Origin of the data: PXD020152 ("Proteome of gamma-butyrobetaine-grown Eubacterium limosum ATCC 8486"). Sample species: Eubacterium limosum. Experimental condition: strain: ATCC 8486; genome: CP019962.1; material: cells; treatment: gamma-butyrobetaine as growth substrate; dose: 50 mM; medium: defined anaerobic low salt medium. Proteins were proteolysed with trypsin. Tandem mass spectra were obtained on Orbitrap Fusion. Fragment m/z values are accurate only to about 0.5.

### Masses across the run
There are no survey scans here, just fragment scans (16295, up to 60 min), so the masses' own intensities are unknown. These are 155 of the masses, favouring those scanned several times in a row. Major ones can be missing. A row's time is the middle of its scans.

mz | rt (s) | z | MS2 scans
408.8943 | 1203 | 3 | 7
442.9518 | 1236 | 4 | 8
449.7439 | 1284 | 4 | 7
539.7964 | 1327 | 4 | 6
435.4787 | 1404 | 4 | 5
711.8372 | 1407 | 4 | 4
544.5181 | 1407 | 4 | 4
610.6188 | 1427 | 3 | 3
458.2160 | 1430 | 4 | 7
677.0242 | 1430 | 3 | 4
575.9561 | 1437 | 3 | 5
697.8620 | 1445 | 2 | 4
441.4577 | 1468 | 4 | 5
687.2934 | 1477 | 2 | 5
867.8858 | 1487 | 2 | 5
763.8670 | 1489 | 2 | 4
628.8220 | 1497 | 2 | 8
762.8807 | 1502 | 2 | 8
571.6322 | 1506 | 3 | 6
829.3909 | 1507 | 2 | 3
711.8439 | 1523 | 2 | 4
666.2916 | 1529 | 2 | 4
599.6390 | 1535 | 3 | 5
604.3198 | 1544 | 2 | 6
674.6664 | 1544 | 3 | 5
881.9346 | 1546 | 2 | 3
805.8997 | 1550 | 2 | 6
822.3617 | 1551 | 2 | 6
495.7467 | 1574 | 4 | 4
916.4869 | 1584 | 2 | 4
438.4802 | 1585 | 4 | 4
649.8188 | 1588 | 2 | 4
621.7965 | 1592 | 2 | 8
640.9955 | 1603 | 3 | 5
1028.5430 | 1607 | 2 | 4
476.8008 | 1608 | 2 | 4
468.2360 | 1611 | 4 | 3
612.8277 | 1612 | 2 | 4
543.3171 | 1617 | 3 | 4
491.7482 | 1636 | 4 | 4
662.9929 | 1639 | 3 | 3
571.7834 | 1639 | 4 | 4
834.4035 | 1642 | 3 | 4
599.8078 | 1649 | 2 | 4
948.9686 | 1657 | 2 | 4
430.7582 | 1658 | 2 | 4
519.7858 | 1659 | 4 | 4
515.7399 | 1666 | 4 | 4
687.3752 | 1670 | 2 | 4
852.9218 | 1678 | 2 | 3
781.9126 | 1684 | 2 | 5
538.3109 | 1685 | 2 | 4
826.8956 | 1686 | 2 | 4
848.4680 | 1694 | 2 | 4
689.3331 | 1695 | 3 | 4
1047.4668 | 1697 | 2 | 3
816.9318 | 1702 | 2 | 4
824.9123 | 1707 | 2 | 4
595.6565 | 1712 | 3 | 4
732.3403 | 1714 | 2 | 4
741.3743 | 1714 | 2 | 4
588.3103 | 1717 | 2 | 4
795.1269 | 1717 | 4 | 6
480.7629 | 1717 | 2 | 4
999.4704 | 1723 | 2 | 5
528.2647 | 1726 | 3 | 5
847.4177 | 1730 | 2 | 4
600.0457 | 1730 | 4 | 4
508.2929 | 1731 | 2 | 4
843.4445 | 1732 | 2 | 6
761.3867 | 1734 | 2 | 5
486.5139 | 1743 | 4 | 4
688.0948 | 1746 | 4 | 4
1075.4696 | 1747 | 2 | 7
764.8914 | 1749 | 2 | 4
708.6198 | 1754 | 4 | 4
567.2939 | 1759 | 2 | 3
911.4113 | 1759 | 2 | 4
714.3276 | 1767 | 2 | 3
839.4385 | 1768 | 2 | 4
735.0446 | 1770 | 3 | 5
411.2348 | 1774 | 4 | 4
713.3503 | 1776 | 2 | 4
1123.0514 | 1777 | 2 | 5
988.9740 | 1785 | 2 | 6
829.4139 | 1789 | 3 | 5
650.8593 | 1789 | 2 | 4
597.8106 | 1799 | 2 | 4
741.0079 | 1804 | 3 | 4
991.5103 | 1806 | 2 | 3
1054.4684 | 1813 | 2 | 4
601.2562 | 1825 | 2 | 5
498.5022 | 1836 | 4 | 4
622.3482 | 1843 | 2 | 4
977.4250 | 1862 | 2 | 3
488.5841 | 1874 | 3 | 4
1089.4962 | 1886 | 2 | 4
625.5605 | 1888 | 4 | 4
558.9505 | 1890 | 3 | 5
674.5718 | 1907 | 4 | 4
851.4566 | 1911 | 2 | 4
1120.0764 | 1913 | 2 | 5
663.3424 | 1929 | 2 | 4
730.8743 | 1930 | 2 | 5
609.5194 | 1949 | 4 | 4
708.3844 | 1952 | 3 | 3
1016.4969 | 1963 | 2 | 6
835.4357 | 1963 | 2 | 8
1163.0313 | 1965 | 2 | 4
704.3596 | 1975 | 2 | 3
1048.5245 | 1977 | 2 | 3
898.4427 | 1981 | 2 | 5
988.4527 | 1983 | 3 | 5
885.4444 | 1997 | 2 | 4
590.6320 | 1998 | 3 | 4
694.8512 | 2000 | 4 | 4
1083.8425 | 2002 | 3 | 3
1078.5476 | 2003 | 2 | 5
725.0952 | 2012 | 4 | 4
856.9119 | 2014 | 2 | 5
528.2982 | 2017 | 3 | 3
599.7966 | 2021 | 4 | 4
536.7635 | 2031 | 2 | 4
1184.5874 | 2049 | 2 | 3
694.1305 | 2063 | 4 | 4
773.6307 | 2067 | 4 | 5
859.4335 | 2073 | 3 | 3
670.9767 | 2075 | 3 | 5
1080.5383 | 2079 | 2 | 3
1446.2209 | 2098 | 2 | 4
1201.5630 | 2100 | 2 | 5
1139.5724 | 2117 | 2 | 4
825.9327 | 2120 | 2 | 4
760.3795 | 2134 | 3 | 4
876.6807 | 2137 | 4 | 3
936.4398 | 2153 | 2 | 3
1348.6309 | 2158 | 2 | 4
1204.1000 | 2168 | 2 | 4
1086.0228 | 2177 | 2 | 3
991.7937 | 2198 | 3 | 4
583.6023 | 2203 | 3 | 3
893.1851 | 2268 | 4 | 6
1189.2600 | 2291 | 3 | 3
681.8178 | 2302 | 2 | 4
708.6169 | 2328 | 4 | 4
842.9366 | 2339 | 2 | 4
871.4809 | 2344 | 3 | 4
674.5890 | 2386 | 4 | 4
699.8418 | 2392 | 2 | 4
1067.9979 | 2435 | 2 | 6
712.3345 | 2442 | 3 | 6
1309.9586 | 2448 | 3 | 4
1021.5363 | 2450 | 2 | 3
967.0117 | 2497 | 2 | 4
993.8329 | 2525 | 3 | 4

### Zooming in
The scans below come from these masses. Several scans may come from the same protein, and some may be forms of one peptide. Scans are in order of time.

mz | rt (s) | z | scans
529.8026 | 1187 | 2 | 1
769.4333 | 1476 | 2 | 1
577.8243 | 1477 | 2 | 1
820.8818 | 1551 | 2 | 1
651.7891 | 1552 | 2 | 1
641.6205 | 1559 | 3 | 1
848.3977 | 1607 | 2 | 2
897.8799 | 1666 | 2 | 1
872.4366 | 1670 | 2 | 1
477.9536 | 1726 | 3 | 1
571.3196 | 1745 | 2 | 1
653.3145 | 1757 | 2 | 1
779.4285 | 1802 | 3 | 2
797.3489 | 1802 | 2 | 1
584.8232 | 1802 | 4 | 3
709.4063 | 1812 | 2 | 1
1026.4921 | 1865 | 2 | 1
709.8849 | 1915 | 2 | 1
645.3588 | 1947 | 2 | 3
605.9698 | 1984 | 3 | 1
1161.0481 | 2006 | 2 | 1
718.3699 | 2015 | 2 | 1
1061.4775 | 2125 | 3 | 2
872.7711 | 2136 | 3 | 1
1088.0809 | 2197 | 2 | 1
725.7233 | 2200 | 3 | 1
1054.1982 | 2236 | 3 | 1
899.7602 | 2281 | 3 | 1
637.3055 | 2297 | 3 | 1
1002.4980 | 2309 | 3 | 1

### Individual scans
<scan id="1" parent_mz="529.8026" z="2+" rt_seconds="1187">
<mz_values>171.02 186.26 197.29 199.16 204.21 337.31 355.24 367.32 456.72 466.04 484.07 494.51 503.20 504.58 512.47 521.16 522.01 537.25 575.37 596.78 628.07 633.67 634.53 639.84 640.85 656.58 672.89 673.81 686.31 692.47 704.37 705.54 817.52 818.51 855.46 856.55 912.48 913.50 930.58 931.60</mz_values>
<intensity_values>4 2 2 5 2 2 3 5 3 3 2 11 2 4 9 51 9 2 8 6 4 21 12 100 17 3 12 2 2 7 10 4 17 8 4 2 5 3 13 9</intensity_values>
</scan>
What each peak is: 204.21 y2, 367.32 y3, 575.37 y5, 704.37 y6, 817.52 y7, 930.58 y8, 466.04 y8++, 355.24 b3, 692.47 b6, 855.46 b7, 186.26 y2-H2O, 337.31 b3-H2O, 521.16 parent-H2O++, 705.54 y6 iso1, 818.51 y7 iso1, 856.55 b7 iso1, 931.60 y8 iso1
Candidate: KLIEAHYGK [0.99]

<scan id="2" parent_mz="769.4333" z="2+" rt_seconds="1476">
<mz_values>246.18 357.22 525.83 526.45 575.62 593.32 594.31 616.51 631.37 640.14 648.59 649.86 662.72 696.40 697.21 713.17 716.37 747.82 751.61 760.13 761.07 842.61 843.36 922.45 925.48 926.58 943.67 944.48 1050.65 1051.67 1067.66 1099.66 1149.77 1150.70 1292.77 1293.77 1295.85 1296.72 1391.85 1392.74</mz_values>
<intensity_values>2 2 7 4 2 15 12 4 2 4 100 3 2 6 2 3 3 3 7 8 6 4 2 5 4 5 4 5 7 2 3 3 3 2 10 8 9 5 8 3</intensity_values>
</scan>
What each peak is: 246.18 y2, 616.51 y5, 842.61 y7, 1099.66 y9, 1295.85 y11, 648.59 y11++, 713.17 y12++, 696.40 b6, 922.45 b8, 1292.77 b11, 1391.85 b12, 357.22 y3-H2O, 760.13 parent-H2O++, 697.21 b6 iso1, 1293.77 b11 iso1, 1296.72 y11 iso1, 1392.74 b12 iso1
Candidate: IEPVTRPELQEVK [0.98]

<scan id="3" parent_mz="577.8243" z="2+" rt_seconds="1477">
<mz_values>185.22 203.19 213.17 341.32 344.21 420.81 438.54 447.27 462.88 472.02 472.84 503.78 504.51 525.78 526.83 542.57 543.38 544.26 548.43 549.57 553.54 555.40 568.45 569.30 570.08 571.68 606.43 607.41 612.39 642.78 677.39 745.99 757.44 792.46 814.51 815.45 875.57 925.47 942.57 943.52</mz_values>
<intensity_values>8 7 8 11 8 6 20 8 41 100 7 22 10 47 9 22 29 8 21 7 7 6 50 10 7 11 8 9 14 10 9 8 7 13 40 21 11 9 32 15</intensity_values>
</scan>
What each peak is: 543.38 y5, 757.44 y7, 814.51 y8, 942.57 y9, 472.02 y9++, 213.17 b2, 341.32 b3, 612.39 b6, 925.47 y9-NH3, 462.88 y9-H2O++, 185.22 a2, 568.45 parent-H2O++, 544.26 y5 iso1, 815.45 y8 iso1, 943.52 y9 iso1
Candidate: IVQGDVPEGLK [0.99]

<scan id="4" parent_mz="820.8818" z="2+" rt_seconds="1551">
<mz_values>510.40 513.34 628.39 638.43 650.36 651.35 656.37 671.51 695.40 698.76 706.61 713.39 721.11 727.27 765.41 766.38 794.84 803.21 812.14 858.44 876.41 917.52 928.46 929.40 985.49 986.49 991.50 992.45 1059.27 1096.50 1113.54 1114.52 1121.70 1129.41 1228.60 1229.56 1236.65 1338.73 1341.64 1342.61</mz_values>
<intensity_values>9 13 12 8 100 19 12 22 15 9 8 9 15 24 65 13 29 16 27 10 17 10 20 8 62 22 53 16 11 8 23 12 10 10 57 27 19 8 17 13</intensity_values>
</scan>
What each peak is: 650.36 y6, 765.41 y7, 928.46 y8, 985.49 y9, 1113.54 y10, 1228.60 y11, 1341.64 y12, 671.51 y12++, 721.11 y13++, 656.37 b6, 713.39 b7, 876.41 b8, 991.50 b9, 1338.73 b12, 1096.50 y10-NH3, 510.40 b5-H2O, 638.43 b6-H2O, 695.40 b7-H2O, 858.44 b8-H2O, 628.39 a6, 812.14 parent-H2O++, 651.35 y6 iso1, 766.38 y7 iso1, 929.40 y8 iso1, 986.49 y9 iso1, 992.45 b9 iso1, 1114.52 y10 iso1, 1229.56 y11 iso1, 1342.61 y12 iso1
Candidate: EAVIDQGYDPSYGAR [0.99]

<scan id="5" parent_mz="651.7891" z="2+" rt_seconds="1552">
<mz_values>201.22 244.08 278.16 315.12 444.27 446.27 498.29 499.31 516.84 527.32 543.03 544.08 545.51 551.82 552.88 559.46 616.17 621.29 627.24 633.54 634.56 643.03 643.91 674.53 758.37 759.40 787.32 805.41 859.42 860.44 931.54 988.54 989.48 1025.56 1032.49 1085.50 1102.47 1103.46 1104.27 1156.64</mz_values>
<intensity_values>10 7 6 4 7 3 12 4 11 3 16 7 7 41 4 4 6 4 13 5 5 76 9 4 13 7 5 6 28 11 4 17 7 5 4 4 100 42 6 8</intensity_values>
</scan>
What each peak is: 278.16 y2, 498.29 y4, 627.24 y5, 758.37 y6, 859.42 y7, 988.54 y8, 1102.47 y9, 551.82 y9++, 201.22 b2, 315.12 b3, 444.27 b4, 805.41 b7, 1025.56 b9, 1156.64 b10, 1085.50 y9-NH3, 543.03 y9-H2O++, 527.32 b5-H2O, 787.32 b7-H2O, 643.03 parent-H2O++, 499.31 y4 iso1, 759.40 y6 iso1, 860.44 y7 iso1, 989.48 y8 iso1, 1103.46 y9 iso1
Candidate: TVNETMEGYMK [0.99]

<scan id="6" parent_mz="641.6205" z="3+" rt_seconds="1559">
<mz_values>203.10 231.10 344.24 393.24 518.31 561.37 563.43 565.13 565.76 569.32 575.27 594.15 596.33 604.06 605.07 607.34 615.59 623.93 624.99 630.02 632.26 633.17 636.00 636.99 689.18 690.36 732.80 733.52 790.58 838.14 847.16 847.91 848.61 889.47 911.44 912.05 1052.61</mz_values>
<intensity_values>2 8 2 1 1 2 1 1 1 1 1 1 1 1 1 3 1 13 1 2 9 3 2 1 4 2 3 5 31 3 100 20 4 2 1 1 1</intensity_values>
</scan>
What each peak is: 623.93 y10++, 689.18 y11++, 732.80 y12++, 790.58 y13++, 847.16 y14++, 231.10 b2, 838.14 y14-H2O++, 203.10 a2, 636.00 parent-H2O+++
Candidate: TEIDSMPEEMDEVNRK [0.90]

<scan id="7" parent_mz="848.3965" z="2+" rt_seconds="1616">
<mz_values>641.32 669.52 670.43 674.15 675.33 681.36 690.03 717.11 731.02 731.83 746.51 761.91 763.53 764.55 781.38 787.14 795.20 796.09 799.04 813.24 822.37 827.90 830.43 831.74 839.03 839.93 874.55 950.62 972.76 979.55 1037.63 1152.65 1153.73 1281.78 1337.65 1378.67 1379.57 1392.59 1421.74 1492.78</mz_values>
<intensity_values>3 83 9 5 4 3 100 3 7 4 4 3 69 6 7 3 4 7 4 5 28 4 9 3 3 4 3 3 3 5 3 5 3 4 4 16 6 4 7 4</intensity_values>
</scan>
What each peak is: 746.51 y7, 874.55 y8, 1037.63 y9, 1152.65 y10, 1281.78 y11, 1378.67 y12, 690.03 y12++, 763.53 y13++, 799.04 y14++, 822.37 b7, 950.62 b8, 1421.74 b12, 1492.78 b13, 1153.73 y10 iso1, 1379.57 y12 iso1
Candidate: VAFPEDYQQEDVAGK [0.99]

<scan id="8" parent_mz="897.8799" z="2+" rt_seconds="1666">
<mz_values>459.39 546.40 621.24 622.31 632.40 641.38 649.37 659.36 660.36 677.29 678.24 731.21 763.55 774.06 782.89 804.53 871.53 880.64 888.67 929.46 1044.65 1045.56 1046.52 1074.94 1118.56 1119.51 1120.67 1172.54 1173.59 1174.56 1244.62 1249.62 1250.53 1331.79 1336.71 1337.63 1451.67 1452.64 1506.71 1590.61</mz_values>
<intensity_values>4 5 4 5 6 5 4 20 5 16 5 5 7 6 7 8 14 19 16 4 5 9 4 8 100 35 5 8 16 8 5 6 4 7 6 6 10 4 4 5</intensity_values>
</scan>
What each peak is: 632.40 y5, 763.55 y6, 1118.56 y9, 1249.62 y10, 1336.71 y11, 1451.67 y12, 782.89 y13++, 459.39 b4, 546.40 b5, 677.29 b6, 1506.71 b13, 659.36 b6-H2O, 649.37 a6, 888.67 parent-H2O++, 660.36 b6-H2O iso1, 678.24 b6 iso1, 1119.51 y9 iso1, 1250.53 y10 iso1, 1452.64 y12 iso1
Candidate: TEIDSMPEEMDEVNR [0.99]

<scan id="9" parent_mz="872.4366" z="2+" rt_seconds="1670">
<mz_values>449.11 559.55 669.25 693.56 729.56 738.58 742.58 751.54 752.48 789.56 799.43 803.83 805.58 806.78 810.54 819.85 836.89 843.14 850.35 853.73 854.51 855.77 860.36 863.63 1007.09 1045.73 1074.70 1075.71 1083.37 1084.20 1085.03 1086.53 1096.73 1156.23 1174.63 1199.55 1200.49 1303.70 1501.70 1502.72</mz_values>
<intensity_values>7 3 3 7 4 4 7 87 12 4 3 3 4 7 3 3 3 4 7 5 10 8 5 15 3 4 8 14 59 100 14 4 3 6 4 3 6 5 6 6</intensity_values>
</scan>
What each peak is: 1045.73 y8, 1174.63 y9, 1303.70 y10, 1501.70 y12, 751.54 y12++, 1199.55 b10, 810.54 b7-H2O, 863.63 parent-H2O++, 1502.72 y12 iso1
Candidate: LEPTEEELEEEIKR [0.90]

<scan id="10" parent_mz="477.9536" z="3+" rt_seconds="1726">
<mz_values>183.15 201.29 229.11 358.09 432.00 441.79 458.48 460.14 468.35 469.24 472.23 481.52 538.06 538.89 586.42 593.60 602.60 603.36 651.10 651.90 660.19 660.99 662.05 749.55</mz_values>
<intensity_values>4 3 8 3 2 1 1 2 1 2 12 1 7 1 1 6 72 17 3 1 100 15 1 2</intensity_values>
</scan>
What each peak is: 538.06 y9++, 602.60 y10++, 660.19 y11++, 229.11 b2, 358.09 b3, 651.10 y11-H2O++, 201.29 a2
Candidate: IDEIVLYKPLTK [0.99]

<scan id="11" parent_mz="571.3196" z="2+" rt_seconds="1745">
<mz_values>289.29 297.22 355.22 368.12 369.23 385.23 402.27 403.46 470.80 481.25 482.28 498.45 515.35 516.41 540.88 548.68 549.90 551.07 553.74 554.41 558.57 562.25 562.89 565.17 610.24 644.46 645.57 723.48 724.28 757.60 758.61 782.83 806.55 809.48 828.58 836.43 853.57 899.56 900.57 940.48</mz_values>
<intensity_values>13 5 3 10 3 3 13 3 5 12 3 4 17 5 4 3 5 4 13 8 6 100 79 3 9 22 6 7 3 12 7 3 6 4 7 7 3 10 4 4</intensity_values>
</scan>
What each peak is: 289.29 y2, 402.27 y3, 515.35 y4, 644.46 y5, 757.60 y6, 828.58 y7, 899.56 y8, 853.57 b8, 297.22 b3-NH3, 368.12 b4-NH3, 481.25 b5-NH3, 610.24 b6-NH3, 723.48 b7-NH3, 836.43 b8-NH3, 562.25 parent-H2O++, 369.23 b4-NH3 iso1, 403.46 y3 iso1, 482.28 b5-NH3 iso1, 516.41 y4 iso1, 645.57 y5 iso1, 758.61 y6 iso1, 900.57 y8 iso1
Candidate: QNAALELLNR [0.99]

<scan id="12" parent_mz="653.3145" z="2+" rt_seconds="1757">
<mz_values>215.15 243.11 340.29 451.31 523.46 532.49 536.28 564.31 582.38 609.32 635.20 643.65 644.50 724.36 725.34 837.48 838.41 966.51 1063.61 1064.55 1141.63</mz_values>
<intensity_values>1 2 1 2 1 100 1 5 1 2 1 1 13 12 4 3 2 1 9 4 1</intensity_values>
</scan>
What each peak is: 724.36 y6, 837.48 y7, 1063.61 y9, 532.49 y9++, 340.29 b3, 582.38 b5, 451.31 b4-H2O, 564.31 b5-H2O, 215.15 a2, 644.50 parent-H2O++, 725.34 y6 iso1, 838.41 y7 iso1, 1064.55 y9 iso1
Candidate: ELPEIDDEFAK [0.99]

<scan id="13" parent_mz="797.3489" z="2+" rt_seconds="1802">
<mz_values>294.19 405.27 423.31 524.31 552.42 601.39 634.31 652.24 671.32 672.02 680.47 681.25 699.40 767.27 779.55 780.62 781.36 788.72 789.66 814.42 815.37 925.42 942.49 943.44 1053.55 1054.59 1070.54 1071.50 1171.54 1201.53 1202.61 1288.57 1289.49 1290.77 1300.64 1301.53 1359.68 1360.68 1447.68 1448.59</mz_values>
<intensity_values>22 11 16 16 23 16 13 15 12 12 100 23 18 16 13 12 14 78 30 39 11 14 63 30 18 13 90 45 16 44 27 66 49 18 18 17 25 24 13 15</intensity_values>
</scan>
What each peak is: 294.19 y2, 423.31 y3, 552.42 y4, 699.40 y5, 814.42 y6, 942.49 y7, 1070.54 y8, 1201.53 y9, 601.39 y9++, 1288.57 y10, 1359.68 y11, 680.47 y11++, 524.31 b5, 652.24 b6, 1171.54 b10, 1300.64 b11, 1447.68 b12, 405.27 y3-H2O, 925.42 y7-NH3, 1053.55 y8-NH3, 671.32 y11-H2O++, 634.31 b6-H2O, 788.72 parent-H2O++, 815.37 y6 iso1, 943.44 y7 iso1, 1054.59 y8-NH3 iso1, 1071.50 y8 iso1, 1202.61 y9 iso1, 1289.49 y10 iso1, 1301.53 b11 iso1, 1360.68 y11 iso1
Candidate: YAASMQQDFEEFK [0.99]

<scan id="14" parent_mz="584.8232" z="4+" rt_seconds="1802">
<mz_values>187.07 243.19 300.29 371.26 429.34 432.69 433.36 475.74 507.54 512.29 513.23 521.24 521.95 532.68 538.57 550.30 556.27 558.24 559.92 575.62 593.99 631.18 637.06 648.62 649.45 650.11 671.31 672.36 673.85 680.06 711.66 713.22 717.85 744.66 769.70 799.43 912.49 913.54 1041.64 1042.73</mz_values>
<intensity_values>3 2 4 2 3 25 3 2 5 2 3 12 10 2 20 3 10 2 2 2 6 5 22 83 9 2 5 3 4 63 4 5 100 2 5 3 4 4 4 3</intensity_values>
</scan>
What each peak is: 648.62 y11++, 432.69 y11+++, 713.22 y12++, 769.70 y13++, 556.27 y14+++, 593.99 y15+++, 637.06 y16+++, 680.06 y17+++, 717.85 y18+++, 187.07 b2, 300.29 b3, 429.34 b4, 558.24 b5, 671.31 b6, 799.43 b7, 912.49 b8, 1041.64 b9, 521.24 b9++, 672.36 b6 iso1, 1042.73 b9 iso1
Candidate: DALEELKIEPVTRPELQEVK [0.90]

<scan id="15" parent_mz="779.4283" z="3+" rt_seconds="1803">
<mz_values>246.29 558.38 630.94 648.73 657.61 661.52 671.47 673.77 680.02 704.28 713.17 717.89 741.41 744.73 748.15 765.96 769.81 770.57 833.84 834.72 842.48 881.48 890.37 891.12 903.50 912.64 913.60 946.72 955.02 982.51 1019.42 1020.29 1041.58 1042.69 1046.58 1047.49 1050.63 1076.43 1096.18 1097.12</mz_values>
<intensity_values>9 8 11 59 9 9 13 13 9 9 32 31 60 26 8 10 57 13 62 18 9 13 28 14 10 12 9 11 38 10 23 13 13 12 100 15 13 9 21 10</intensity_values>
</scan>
The same neutral mass as scan 14, at another charge and at about the same time. Recurring here: that scan's b6, b8, b9, y11++, y12++, y13++, y17+++ and y18+++.
What each peak is: 246.29 y2, 842.48 y7, 648.73 y11++, 713.17 y12++, 769.81 y13++, 833.84 y14++, 890.37 y15++, 955.02 y16++, 1019.42 y17++, 680.02 y17+++, 717.89 y18+++, 741.41 y19+++, 558.38 b5, 671.47 b6, 912.64 b8, 1041.58 b9, 748.15 b13++, 913.60 b8 iso1
Candidate: DALEELKIEPVTRPELQEVK [0.90]

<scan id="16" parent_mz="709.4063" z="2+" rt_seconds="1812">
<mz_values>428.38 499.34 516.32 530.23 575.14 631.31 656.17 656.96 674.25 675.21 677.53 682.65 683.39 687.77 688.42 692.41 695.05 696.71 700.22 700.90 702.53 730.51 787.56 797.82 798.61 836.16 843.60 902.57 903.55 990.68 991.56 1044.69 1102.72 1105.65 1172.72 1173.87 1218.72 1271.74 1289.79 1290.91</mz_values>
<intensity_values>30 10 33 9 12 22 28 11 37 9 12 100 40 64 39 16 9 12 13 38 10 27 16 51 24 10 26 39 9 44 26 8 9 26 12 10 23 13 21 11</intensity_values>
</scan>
What each peak is: 516.32 y5, 631.31 y6, 730.51 y7, 843.60 y8, 990.68 y9, 1105.65 y10, 1218.72 y11, 1289.79 y12, 428.38 b4, 688.42 b6, 787.56 b7, 902.57 b8, 1044.69 b10, 1172.72 b11, 1271.74 b12, 499.34 y5-NH3, 700.90 parent-H2O++, 903.55 b8 iso1, 991.56 y9 iso1, 1173.87 b11 iso1, 1290.91 y12 iso1
Candidate: KAIDFLVDAAQVK [0.99]

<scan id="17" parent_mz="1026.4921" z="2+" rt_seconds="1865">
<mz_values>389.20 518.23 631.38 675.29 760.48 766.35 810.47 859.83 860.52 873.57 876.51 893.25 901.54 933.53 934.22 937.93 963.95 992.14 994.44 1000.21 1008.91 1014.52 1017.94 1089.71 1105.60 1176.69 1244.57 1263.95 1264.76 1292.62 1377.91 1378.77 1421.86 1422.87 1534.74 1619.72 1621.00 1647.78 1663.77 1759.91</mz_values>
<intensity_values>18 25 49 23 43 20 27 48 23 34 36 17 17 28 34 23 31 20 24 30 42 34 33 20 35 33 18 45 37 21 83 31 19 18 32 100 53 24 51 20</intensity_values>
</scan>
What each peak is: 389.20 y3, 518.23 y4, 631.38 y5, 760.48 y6, 873.57 y7, 1089.71 y9, 1176.69 y10, 1263.95 y11, 1377.91 y12, 1619.72 y14, 810.47 y14++, 859.83 y15++, 933.53 y16++, 675.29 b6, 876.51 b8, 1292.62 b12, 1421.86 b13, 1534.74 b14, 1663.77 b15, 1759.91 b16-NH3, 1017.94 parent-H2O++, 1264.76 y11 iso1, 1378.77 y12 iso1, 1422.87 b13 iso1
Candidate: DAFVNQNSSSELELEIEK [0.99]

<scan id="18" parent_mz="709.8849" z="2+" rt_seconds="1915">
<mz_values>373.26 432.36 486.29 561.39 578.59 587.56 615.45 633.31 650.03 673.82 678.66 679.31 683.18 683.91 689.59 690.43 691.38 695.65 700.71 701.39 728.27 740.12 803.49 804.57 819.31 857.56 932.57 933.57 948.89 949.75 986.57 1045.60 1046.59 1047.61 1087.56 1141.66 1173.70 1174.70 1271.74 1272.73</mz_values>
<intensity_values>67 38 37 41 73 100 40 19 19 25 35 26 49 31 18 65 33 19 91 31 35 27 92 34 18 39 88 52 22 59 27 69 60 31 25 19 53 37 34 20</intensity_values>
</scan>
What each peak is: 432.36 y4, 561.39 y5, 690.43 y6, 803.49 y7, 932.57 y8, 1045.60 y9, 1173.70 y10, 587.56 y10++, 373.26 b3, 486.29 b4, 615.45 b5, 857.56 b7, 986.57 b8, 1087.56 b9, 1271.74 b11, 1141.66 b10-NH3, 700.71 parent-H2O++, 691.38 y6 iso1, 804.57 y7 iso1, 933.57 y8 iso1, 1174.70 y10 iso1, 1272.73 b11 iso1
Candidate: MIQLEIEETALK isolated at M+1 [0.99]

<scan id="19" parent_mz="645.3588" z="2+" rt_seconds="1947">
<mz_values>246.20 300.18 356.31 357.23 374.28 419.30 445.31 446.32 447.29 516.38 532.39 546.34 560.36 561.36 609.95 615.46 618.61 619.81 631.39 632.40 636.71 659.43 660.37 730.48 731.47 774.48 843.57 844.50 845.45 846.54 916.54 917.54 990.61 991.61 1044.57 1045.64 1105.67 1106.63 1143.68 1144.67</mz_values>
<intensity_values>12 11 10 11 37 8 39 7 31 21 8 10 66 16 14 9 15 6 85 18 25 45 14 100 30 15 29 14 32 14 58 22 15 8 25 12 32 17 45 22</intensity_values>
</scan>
Relative to scan 16, this peptide measures about 128.10 Da lighter. Recurring here: scan 16's y5, y6, y7, y8, y9 and y10. Moved by the same mass: scan 16's b4 to 300.18 (b3 here), b6 to 560.36 (b5 here), b7 to 659.43 (b6 here), b8 to 774.48 (b7 here), b10 to 916.54 (b9 here).
What each peak is: 246.20 y2, 374.28 y3, 445.31 y4, 516.38 y5, 631.39 y6, 730.48 y7, 843.57 y8, 990.61 y9, 1105.67 y10, 609.95 y11++, 300.18 b3, 447.29 b4, 560.36 b5, 659.43 b6, 774.48 b7, 845.45 b8, 916.54 b9, 1044.57 b10, 1143.68 b11, 356.31 y3-H2O, 357.23 y3-NH3, 419.30 a4, 532.39 a5, 636.71 parent-H2O++, 446.32 y4 iso1, 561.36 b5 iso1, 632.40 y6 iso1, 660.37 b6 iso1, 731.47 y7 iso1, 844.50 y8 iso1, 846.54 b8 iso1, 917.54 b9 iso1, 991.61 y9 iso1, 1045.64 b10 iso1, 1106.63 y10 iso1, 1144.67 b11 iso1
Candidate: AIDFLVDAAQVK [0.99]

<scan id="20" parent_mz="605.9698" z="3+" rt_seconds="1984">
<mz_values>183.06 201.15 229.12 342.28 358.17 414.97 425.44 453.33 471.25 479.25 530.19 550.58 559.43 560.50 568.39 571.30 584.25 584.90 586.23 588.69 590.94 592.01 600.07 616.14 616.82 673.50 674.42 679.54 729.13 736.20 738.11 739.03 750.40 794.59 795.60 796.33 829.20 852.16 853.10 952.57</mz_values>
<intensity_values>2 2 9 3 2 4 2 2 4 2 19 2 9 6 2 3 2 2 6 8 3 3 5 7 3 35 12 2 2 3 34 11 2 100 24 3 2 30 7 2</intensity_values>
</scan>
What each peak is: 414.97 y7++, 616.14 y10++, 673.50 y11++, 738.11 y12++, 794.59 y13++, 530.19 y13+++, 852.16 y14++, 229.12 b2, 342.28 b3, 471.25 b4, 586.23 b5, 559.43 y9++ or b9-H2O++, 600.07 parent-H2O+++
Candidate: IDLEDIC(cam)EFHAVLNK [0.99]

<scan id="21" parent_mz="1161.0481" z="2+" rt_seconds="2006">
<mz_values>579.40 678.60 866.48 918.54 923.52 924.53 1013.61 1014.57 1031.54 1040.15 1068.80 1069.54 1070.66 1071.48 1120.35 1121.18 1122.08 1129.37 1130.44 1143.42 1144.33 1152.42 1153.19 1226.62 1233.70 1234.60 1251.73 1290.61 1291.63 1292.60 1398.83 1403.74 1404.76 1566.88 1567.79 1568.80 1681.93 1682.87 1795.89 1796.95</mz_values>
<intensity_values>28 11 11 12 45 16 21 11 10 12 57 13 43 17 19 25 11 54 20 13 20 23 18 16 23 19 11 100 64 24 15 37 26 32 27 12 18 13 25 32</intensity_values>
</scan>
What each peak is: 579.40 y4, 678.60 y5, 866.48 y7, 923.52 y8, 1070.66 y9, 1233.70 y10, 1290.61 y11, 1403.74 y12, 1566.88 y13, 1681.93 y14, 1795.89 y15, 1040.15 y18++, 1068.80 y19++, 918.54 b9, 1031.54 b10, 1251.73 b12, 1398.83 b13, 1013.61 b10-H2O, 1152.42 parent-H2O++, 924.53 y8 iso1, 1071.48 y9 iso1, 1234.60 y10 iso1, 1291.63 y11 iso1, 1404.76 y12 iso1, 1567.79 y13 iso1, 1682.87 y14 iso1, 1796.95 y15 iso1
Candidate: GQGLGLNDYLGYM(ox)GSTVEQFR [0.99]

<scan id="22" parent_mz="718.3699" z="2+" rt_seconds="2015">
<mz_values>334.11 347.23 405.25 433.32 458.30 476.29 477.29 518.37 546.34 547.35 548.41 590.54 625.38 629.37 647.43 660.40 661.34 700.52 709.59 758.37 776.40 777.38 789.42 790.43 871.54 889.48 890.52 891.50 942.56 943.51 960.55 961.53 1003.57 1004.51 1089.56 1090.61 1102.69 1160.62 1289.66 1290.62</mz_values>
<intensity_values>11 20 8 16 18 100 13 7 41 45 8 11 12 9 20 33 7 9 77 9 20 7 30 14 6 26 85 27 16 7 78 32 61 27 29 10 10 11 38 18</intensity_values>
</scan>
What each peak is: 347.23 y3, 476.29 y4, 547.35 y5, 660.40 y6, 789.42 y7, 890.52 y8, 1003.57 y9, 1102.69 y10, 625.38 y11++, 334.11 b3, 433.32 b4, 546.34 b5, 647.43 b6, 776.40 b7, 889.48 b8, 960.55 b9, 1089.56 b10, 1160.62 b11, 1289.66 b12, 458.30 y4-H2O, 629.37 b6-H2O, 758.37 b7-H2O, 871.54 b8-H2O, 942.56 b9-H2O, 405.25 a4, 518.37 a5, 709.59 parent-H2O++, 477.29 y4 iso1, 548.41 y5 iso1, 661.34 y6 iso1, 777.38 b7 iso1, 790.43 y7 iso1, 891.50 y8 iso1, 961.53 b9 iso1, 1004.51 y9 iso1, 1090.61 b10 iso1, 1290.62 b12 iso1
Candidate: ADFVLTEIAEAEK [0.99]

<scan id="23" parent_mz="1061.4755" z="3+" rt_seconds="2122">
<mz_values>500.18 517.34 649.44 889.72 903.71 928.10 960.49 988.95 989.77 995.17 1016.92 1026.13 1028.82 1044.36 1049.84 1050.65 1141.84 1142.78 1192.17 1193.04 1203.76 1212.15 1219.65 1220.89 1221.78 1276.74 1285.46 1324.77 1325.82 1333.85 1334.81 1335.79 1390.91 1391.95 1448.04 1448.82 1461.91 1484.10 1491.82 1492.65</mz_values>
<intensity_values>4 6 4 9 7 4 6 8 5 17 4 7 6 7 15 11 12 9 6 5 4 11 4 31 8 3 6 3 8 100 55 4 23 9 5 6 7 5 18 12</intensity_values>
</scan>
What each peak is: 649.44 y5, 1219.65 y10, 903.71 y15++, 1141.84 y19++, 1192.17 y20++, 1220.89 y21++, 1285.46 y22++, 1333.85 y23++, 889.72 y23+++, 1390.91 y24++, 1448.04 y25++, 1491.82 y26++, 517.34 b5, 1461.91 b26++, 1324.77 y23-H2O++, 500.18 b5-NH3, 995.17 y26+++ or y17++
Candidate: VTSDNPEGTYEALTQYGHDLVQDC(cam)IDNK [0.90]

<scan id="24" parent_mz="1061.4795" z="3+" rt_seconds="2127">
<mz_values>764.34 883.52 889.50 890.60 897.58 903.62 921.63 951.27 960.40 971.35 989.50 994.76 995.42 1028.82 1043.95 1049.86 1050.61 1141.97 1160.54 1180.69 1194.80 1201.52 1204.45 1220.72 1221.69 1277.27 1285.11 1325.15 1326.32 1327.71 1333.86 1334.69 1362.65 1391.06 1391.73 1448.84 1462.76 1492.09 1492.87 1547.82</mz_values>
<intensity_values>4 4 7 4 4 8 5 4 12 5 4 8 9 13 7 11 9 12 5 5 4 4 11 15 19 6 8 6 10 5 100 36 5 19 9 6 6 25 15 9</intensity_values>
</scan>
The same precursor as scan 23 and at about the same time. Shared peaks include scan 23's y15++, y19++, y21++, y22++, y23++, y23+++, y24++ and y26++.
What each peak is: 764.34 y6, 903.62 y15++, 995.42 y17++, 1141.97 y19++, 1220.72 y21++, 1285.11 y22++, 1333.86 y23++, 889.50 y23+++, 1391.06 y24++, 1492.09 y26++, 1028.82 y27+++
Candidate: VTSDNPEGTYEALTQYGHDLVQDC(cam)IDNK [0.90]

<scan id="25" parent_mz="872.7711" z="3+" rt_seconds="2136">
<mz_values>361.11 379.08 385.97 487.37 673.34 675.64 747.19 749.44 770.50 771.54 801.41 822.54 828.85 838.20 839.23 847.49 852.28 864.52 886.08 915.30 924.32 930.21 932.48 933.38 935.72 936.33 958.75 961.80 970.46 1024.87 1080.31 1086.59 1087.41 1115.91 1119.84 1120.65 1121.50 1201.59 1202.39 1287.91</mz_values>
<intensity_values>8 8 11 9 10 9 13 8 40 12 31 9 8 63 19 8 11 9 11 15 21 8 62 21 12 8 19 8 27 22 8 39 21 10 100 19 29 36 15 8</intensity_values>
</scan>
What each peak is: 487.37 y5, 673.34 y7, 770.50 y8, 828.85 y16++, 1119.84 y21++, 379.08 b3, 1201.59 b10, 801.41 b14++, 924.32 b16++, 1115.91 b20++, 361.11 b3-H2O, 932.48 a8, 385.97 y8++ or y4, 915.30 b16-H2O++ or b16-NH3++, 771.54 y8 iso1, 1202.39 b10 iso1
Candidate: NTYPIIEELKGDIDNMPSVTGPGR [0.90]

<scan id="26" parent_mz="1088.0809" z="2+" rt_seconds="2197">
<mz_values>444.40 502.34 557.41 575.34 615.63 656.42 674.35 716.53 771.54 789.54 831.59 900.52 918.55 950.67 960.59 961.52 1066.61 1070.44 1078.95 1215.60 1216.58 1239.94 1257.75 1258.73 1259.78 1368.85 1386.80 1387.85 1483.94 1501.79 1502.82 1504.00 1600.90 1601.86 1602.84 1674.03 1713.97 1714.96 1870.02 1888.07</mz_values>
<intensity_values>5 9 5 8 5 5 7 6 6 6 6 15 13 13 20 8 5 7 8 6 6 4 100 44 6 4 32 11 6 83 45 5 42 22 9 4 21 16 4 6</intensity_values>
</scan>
What each peak is: 502.34 y4, 615.63 y5, 716.53 y6, 831.59 y7, 960.59 y8, 1257.75 y11, 1386.80 y12, 1501.79 y13, 1600.90 y14, 1713.97 y15, 950.67 y17++, 575.34 b5, 674.35 b6, 789.54 b7, 918.55 b8, 1215.60 b11, 1674.03 b15, 1888.07 b17, 1368.85 y12-H2O, 1483.94 y13-H2O, 444.40 b4-H2O, 557.41 b5-H2O, 656.42 b6-H2O, 771.54 b7-H2O, 900.52 b8-H2O, 1870.02 b17-H2O, 961.52 y8 iso1, 1258.73 y11 iso1, 1387.85 y12 iso1, 1502.82 y13 iso1, 1601.86 y14 iso1, 1714.96 y15 iso1
Candidate: FQSVLVDEPTVEDTITILR [0.99]

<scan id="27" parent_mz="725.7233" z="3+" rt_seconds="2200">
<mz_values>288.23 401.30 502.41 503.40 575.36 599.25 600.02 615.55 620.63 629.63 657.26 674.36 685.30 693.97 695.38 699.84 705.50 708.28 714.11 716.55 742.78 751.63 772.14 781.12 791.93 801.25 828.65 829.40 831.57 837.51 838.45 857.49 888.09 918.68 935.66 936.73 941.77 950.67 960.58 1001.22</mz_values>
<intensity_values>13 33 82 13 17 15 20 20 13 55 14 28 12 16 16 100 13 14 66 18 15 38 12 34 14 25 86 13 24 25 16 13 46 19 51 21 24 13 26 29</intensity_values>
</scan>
The same neutral mass as scan 26, at another charge and at about the same time. The peaks in common include that scan's b5, b6, y4, y5, y6, y7, y8 and y17++.
What each peak is: 288.23 y2, 401.30 y3, 502.41 y4, 615.55 y5, 716.55 y6, 831.57 y7, 960.58 y8, 629.63 y11++, 693.97 y12++, 751.63 y13++, 801.25 y14++, 857.49 y15++, 950.67 y17++, 575.36 b5, 674.36 b6, 781.12 b14++, 837.51 b15++, 888.09 b16++, 1001.22 b18++, 941.77 y17-H2O++, 772.14 b14-H2O++, 828.65 b15-H2O++, 935.66 b17-H2O++, 503.40 y4 iso1
Candidate: FQSVLVDEPTVEDTITILR [0.99]

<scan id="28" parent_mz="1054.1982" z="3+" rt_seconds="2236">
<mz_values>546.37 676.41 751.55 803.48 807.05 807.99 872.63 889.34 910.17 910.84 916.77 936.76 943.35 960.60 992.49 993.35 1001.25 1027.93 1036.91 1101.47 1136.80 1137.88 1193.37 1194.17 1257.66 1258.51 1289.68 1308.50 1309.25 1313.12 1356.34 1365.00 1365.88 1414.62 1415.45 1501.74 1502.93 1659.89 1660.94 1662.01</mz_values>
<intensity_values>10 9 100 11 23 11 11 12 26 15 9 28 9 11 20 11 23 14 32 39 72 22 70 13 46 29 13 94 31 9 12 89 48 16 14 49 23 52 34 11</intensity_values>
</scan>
Compared with scan 22, the neutral mass is about 1724.85 Da heavier. The peaks in common include scan 22's b5, b8, b9 and b12.
What each peak is: 803.48 y6, 1501.74 y12, 751.55 y12++, 936.76 y15++, 1001.25 y16++, 1036.91 y17++, 1101.47 y18++, 1136.80 y19++, 1193.37 y20++, 1257.66 y21++, 1365.00 y23++, 910.17 y23+++, 1414.62 y24++, 943.35 y24+++, 546.37 b5, 889.34 b8, 960.60 b9, 1289.68 b12, 1659.89 b15, 807.05 y13-H2O++, 872.63 y14++ or y22+++, 1308.50 y22++ or b23++, 1502.93 y12 iso1, 1660.94 b15 iso1
Candidate: ADFVLTEIAEAEKLEPTEEELEEEIKR [0.99]

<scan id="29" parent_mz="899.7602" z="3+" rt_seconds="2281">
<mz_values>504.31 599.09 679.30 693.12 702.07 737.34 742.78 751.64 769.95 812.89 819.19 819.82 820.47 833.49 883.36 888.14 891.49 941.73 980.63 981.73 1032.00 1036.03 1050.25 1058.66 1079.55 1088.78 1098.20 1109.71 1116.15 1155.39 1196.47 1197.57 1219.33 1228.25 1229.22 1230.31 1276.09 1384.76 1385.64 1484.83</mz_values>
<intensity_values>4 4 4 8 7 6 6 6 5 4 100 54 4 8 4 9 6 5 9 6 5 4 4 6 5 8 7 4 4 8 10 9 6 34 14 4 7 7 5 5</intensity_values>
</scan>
What each peak is: 504.31 y4, 833.49 y7, 980.63 y8, 1109.71 y9, 1196.47 y10, 599.09 y10++, 769.95 y13++, 1058.66 y18++, 1228.25 y21++, 819.19 y21+++, 941.73 b8, 702.07 b12++, 751.64 b13++, 1155.39 b20++, 1384.76 b12-H2O, 693.12 b12-H2O++, 1484.83 b13-NH3, 1088.78 b9 or b19-H2O++, 981.73 y8 iso1, 1197.57 y10 iso1, 1385.64 b12-H2O iso1
Candidate: ELPEIDDEFAKDVSEFDTLDELK [0.99]

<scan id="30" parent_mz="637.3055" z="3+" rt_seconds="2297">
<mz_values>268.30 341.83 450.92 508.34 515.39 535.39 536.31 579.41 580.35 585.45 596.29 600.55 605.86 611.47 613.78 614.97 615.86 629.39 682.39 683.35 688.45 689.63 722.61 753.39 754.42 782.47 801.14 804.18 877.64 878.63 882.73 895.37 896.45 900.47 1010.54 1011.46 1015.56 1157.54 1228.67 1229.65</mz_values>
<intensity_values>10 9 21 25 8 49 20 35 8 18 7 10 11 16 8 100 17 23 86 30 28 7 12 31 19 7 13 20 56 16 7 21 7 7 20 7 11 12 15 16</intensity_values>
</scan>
What each peak is: 535.39 y5, 268.30 y5++, 682.39 y6, 341.83 y6++, 753.39 y7, 900.47 y8, 450.92 y8++, 1015.56 y9, 508.34 y9++, 600.55 y11++, 722.61 y13++, 804.18 y14++, 877.64 y15++, 596.29 b5, 782.47 b7, 895.37 b8, 1010.54 b9, 1157.54 b10, 579.41 b10++, 1228.67 b11, 614.97 b11++, 688.45 b12++, 801.14 b15++, 882.73 b16++, 605.86 b11-H2O++, 536.31 y5 iso1, 683.35 y6 iso1, 754.42 y7 iso1, 896.45 b8 iso1, 1011.46 b9 iso1
Candidate: GVFYEDAIDFAFPGAYK [0.99]

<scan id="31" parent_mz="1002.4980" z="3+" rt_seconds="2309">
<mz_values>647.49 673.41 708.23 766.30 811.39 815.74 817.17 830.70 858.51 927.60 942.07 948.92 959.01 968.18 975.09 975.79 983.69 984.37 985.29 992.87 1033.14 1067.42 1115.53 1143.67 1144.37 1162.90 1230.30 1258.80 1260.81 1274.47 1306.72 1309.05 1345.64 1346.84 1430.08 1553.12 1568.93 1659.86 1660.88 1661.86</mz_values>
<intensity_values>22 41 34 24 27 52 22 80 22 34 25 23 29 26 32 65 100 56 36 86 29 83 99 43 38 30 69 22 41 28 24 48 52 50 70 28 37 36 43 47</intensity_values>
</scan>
What each peak is: 1345.64 y11, 673.41 y11++, 858.51 y14++, 1115.53 y19++, 1230.30 y21++, 766.30 b14++, 1659.86 b15, 830.70 b15++, 1309.05 b23++, 1430.08 b25++, 647.49 y5 or b6, 1346.84 y11 iso1, 1660.88 b15 iso1
Candidate: ADFVLTEIAEAEKLEPTEEELEEEIK isolated at M+1 [0.90]

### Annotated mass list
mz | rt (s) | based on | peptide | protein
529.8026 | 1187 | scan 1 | KLIEAHYGK | tig
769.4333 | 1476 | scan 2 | IEPVTRPELQEVK | tig
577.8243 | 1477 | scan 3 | IVQGDVPEGLK | clpB
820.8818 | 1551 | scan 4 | EAVIDQGYDPSYGAR | clpB
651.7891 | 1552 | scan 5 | TVNETMEGYMK | tig
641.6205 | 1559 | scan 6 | TEIDSMPEEMDEVNRK | clpB
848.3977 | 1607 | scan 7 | VAFPEDYQQEDVAGK | tig
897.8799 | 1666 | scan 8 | TEIDSMPEEMDEVNR | clpB
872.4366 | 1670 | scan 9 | LEPTEEELEEEIKR | tig
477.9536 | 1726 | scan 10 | IDEIVLYKPLTK | clpB
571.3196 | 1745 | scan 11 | QNAALELLNR | clpB
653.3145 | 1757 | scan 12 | ELPEIDDEFAK | tig
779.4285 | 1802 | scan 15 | DALEELKIEPVTRPELQEVK | tig
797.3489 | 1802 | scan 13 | YAASMQQDFEEFK | tig
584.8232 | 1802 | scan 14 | DALEELKIEPVTRPELQEVK | tig
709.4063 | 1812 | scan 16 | KAIDFLVDAAQVK | tig
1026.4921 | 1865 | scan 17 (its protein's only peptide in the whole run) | DAFVNQNSSSELELEIEK | Glycosyltransferase 2-like domain-containing protein (A0AAC9QTD7) (rests on one peptide)
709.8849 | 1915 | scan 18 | MIQLEIEETALK isolated at M+1 | clpB
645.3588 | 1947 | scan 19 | AIDFLVDAAQVK | tig
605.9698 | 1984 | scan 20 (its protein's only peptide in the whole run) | IDLEDIC(cam)EFHAVLNK | Uncharacterized protein (A0AAC9QY21) (rests on one peptide)
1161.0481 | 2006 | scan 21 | GQGLGLNDYLGYM(ox)GSTVEQFR | tig
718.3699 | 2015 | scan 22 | ADFVLTEIAEAEK | tig
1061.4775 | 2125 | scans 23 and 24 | VTSDNPEGTYEALTQYGHDLVQDC(cam)IDNK | clpB
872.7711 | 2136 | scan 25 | NTYPIIEELKGDIDNMPSVTGPGR | clpB
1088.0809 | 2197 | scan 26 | FQSVLVDEPTVEDTITILR | clpB
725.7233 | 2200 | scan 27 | FQSVLVDEPTVEDTITILR | clpB
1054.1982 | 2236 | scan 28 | ADFVLTEIAEAEKLEPTEEELEEEIKR | tig
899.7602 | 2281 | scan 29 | ELPEIDDEFAKDVSEFDTLDELK | tig
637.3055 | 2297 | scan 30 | GVFYEDAIDFAFPGAYK | tig
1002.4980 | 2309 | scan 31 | ADFVLTEIAEAEKLEPTEEELEEEIK isolated at M+1 | tig

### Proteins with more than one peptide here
- Scans 1, 2, 5, 7, 9, 12, 13, 14, 15, 16, 19, 21, 22, 28, 29, 30 and 31: 16 peptides of Trigger factor (tig, A0AAC9QTY8). These scans cover residues 52-97, 217-231, 246-268, 325-345, 358-397, 399-409 and 416-428 of its 428 residues.
- Scans 3, 4, 6, 8, 10, 11, 18, 23, 24, 25, 26 and 27: 10 peptides of Chaperone protein ClpB (clpB, A0ABT5UIP6). These scans cover residues 56-79, 124-133, 154-181, 228-238, 338-356, 408-435, 767-778 and 811-825 of its 867 residues.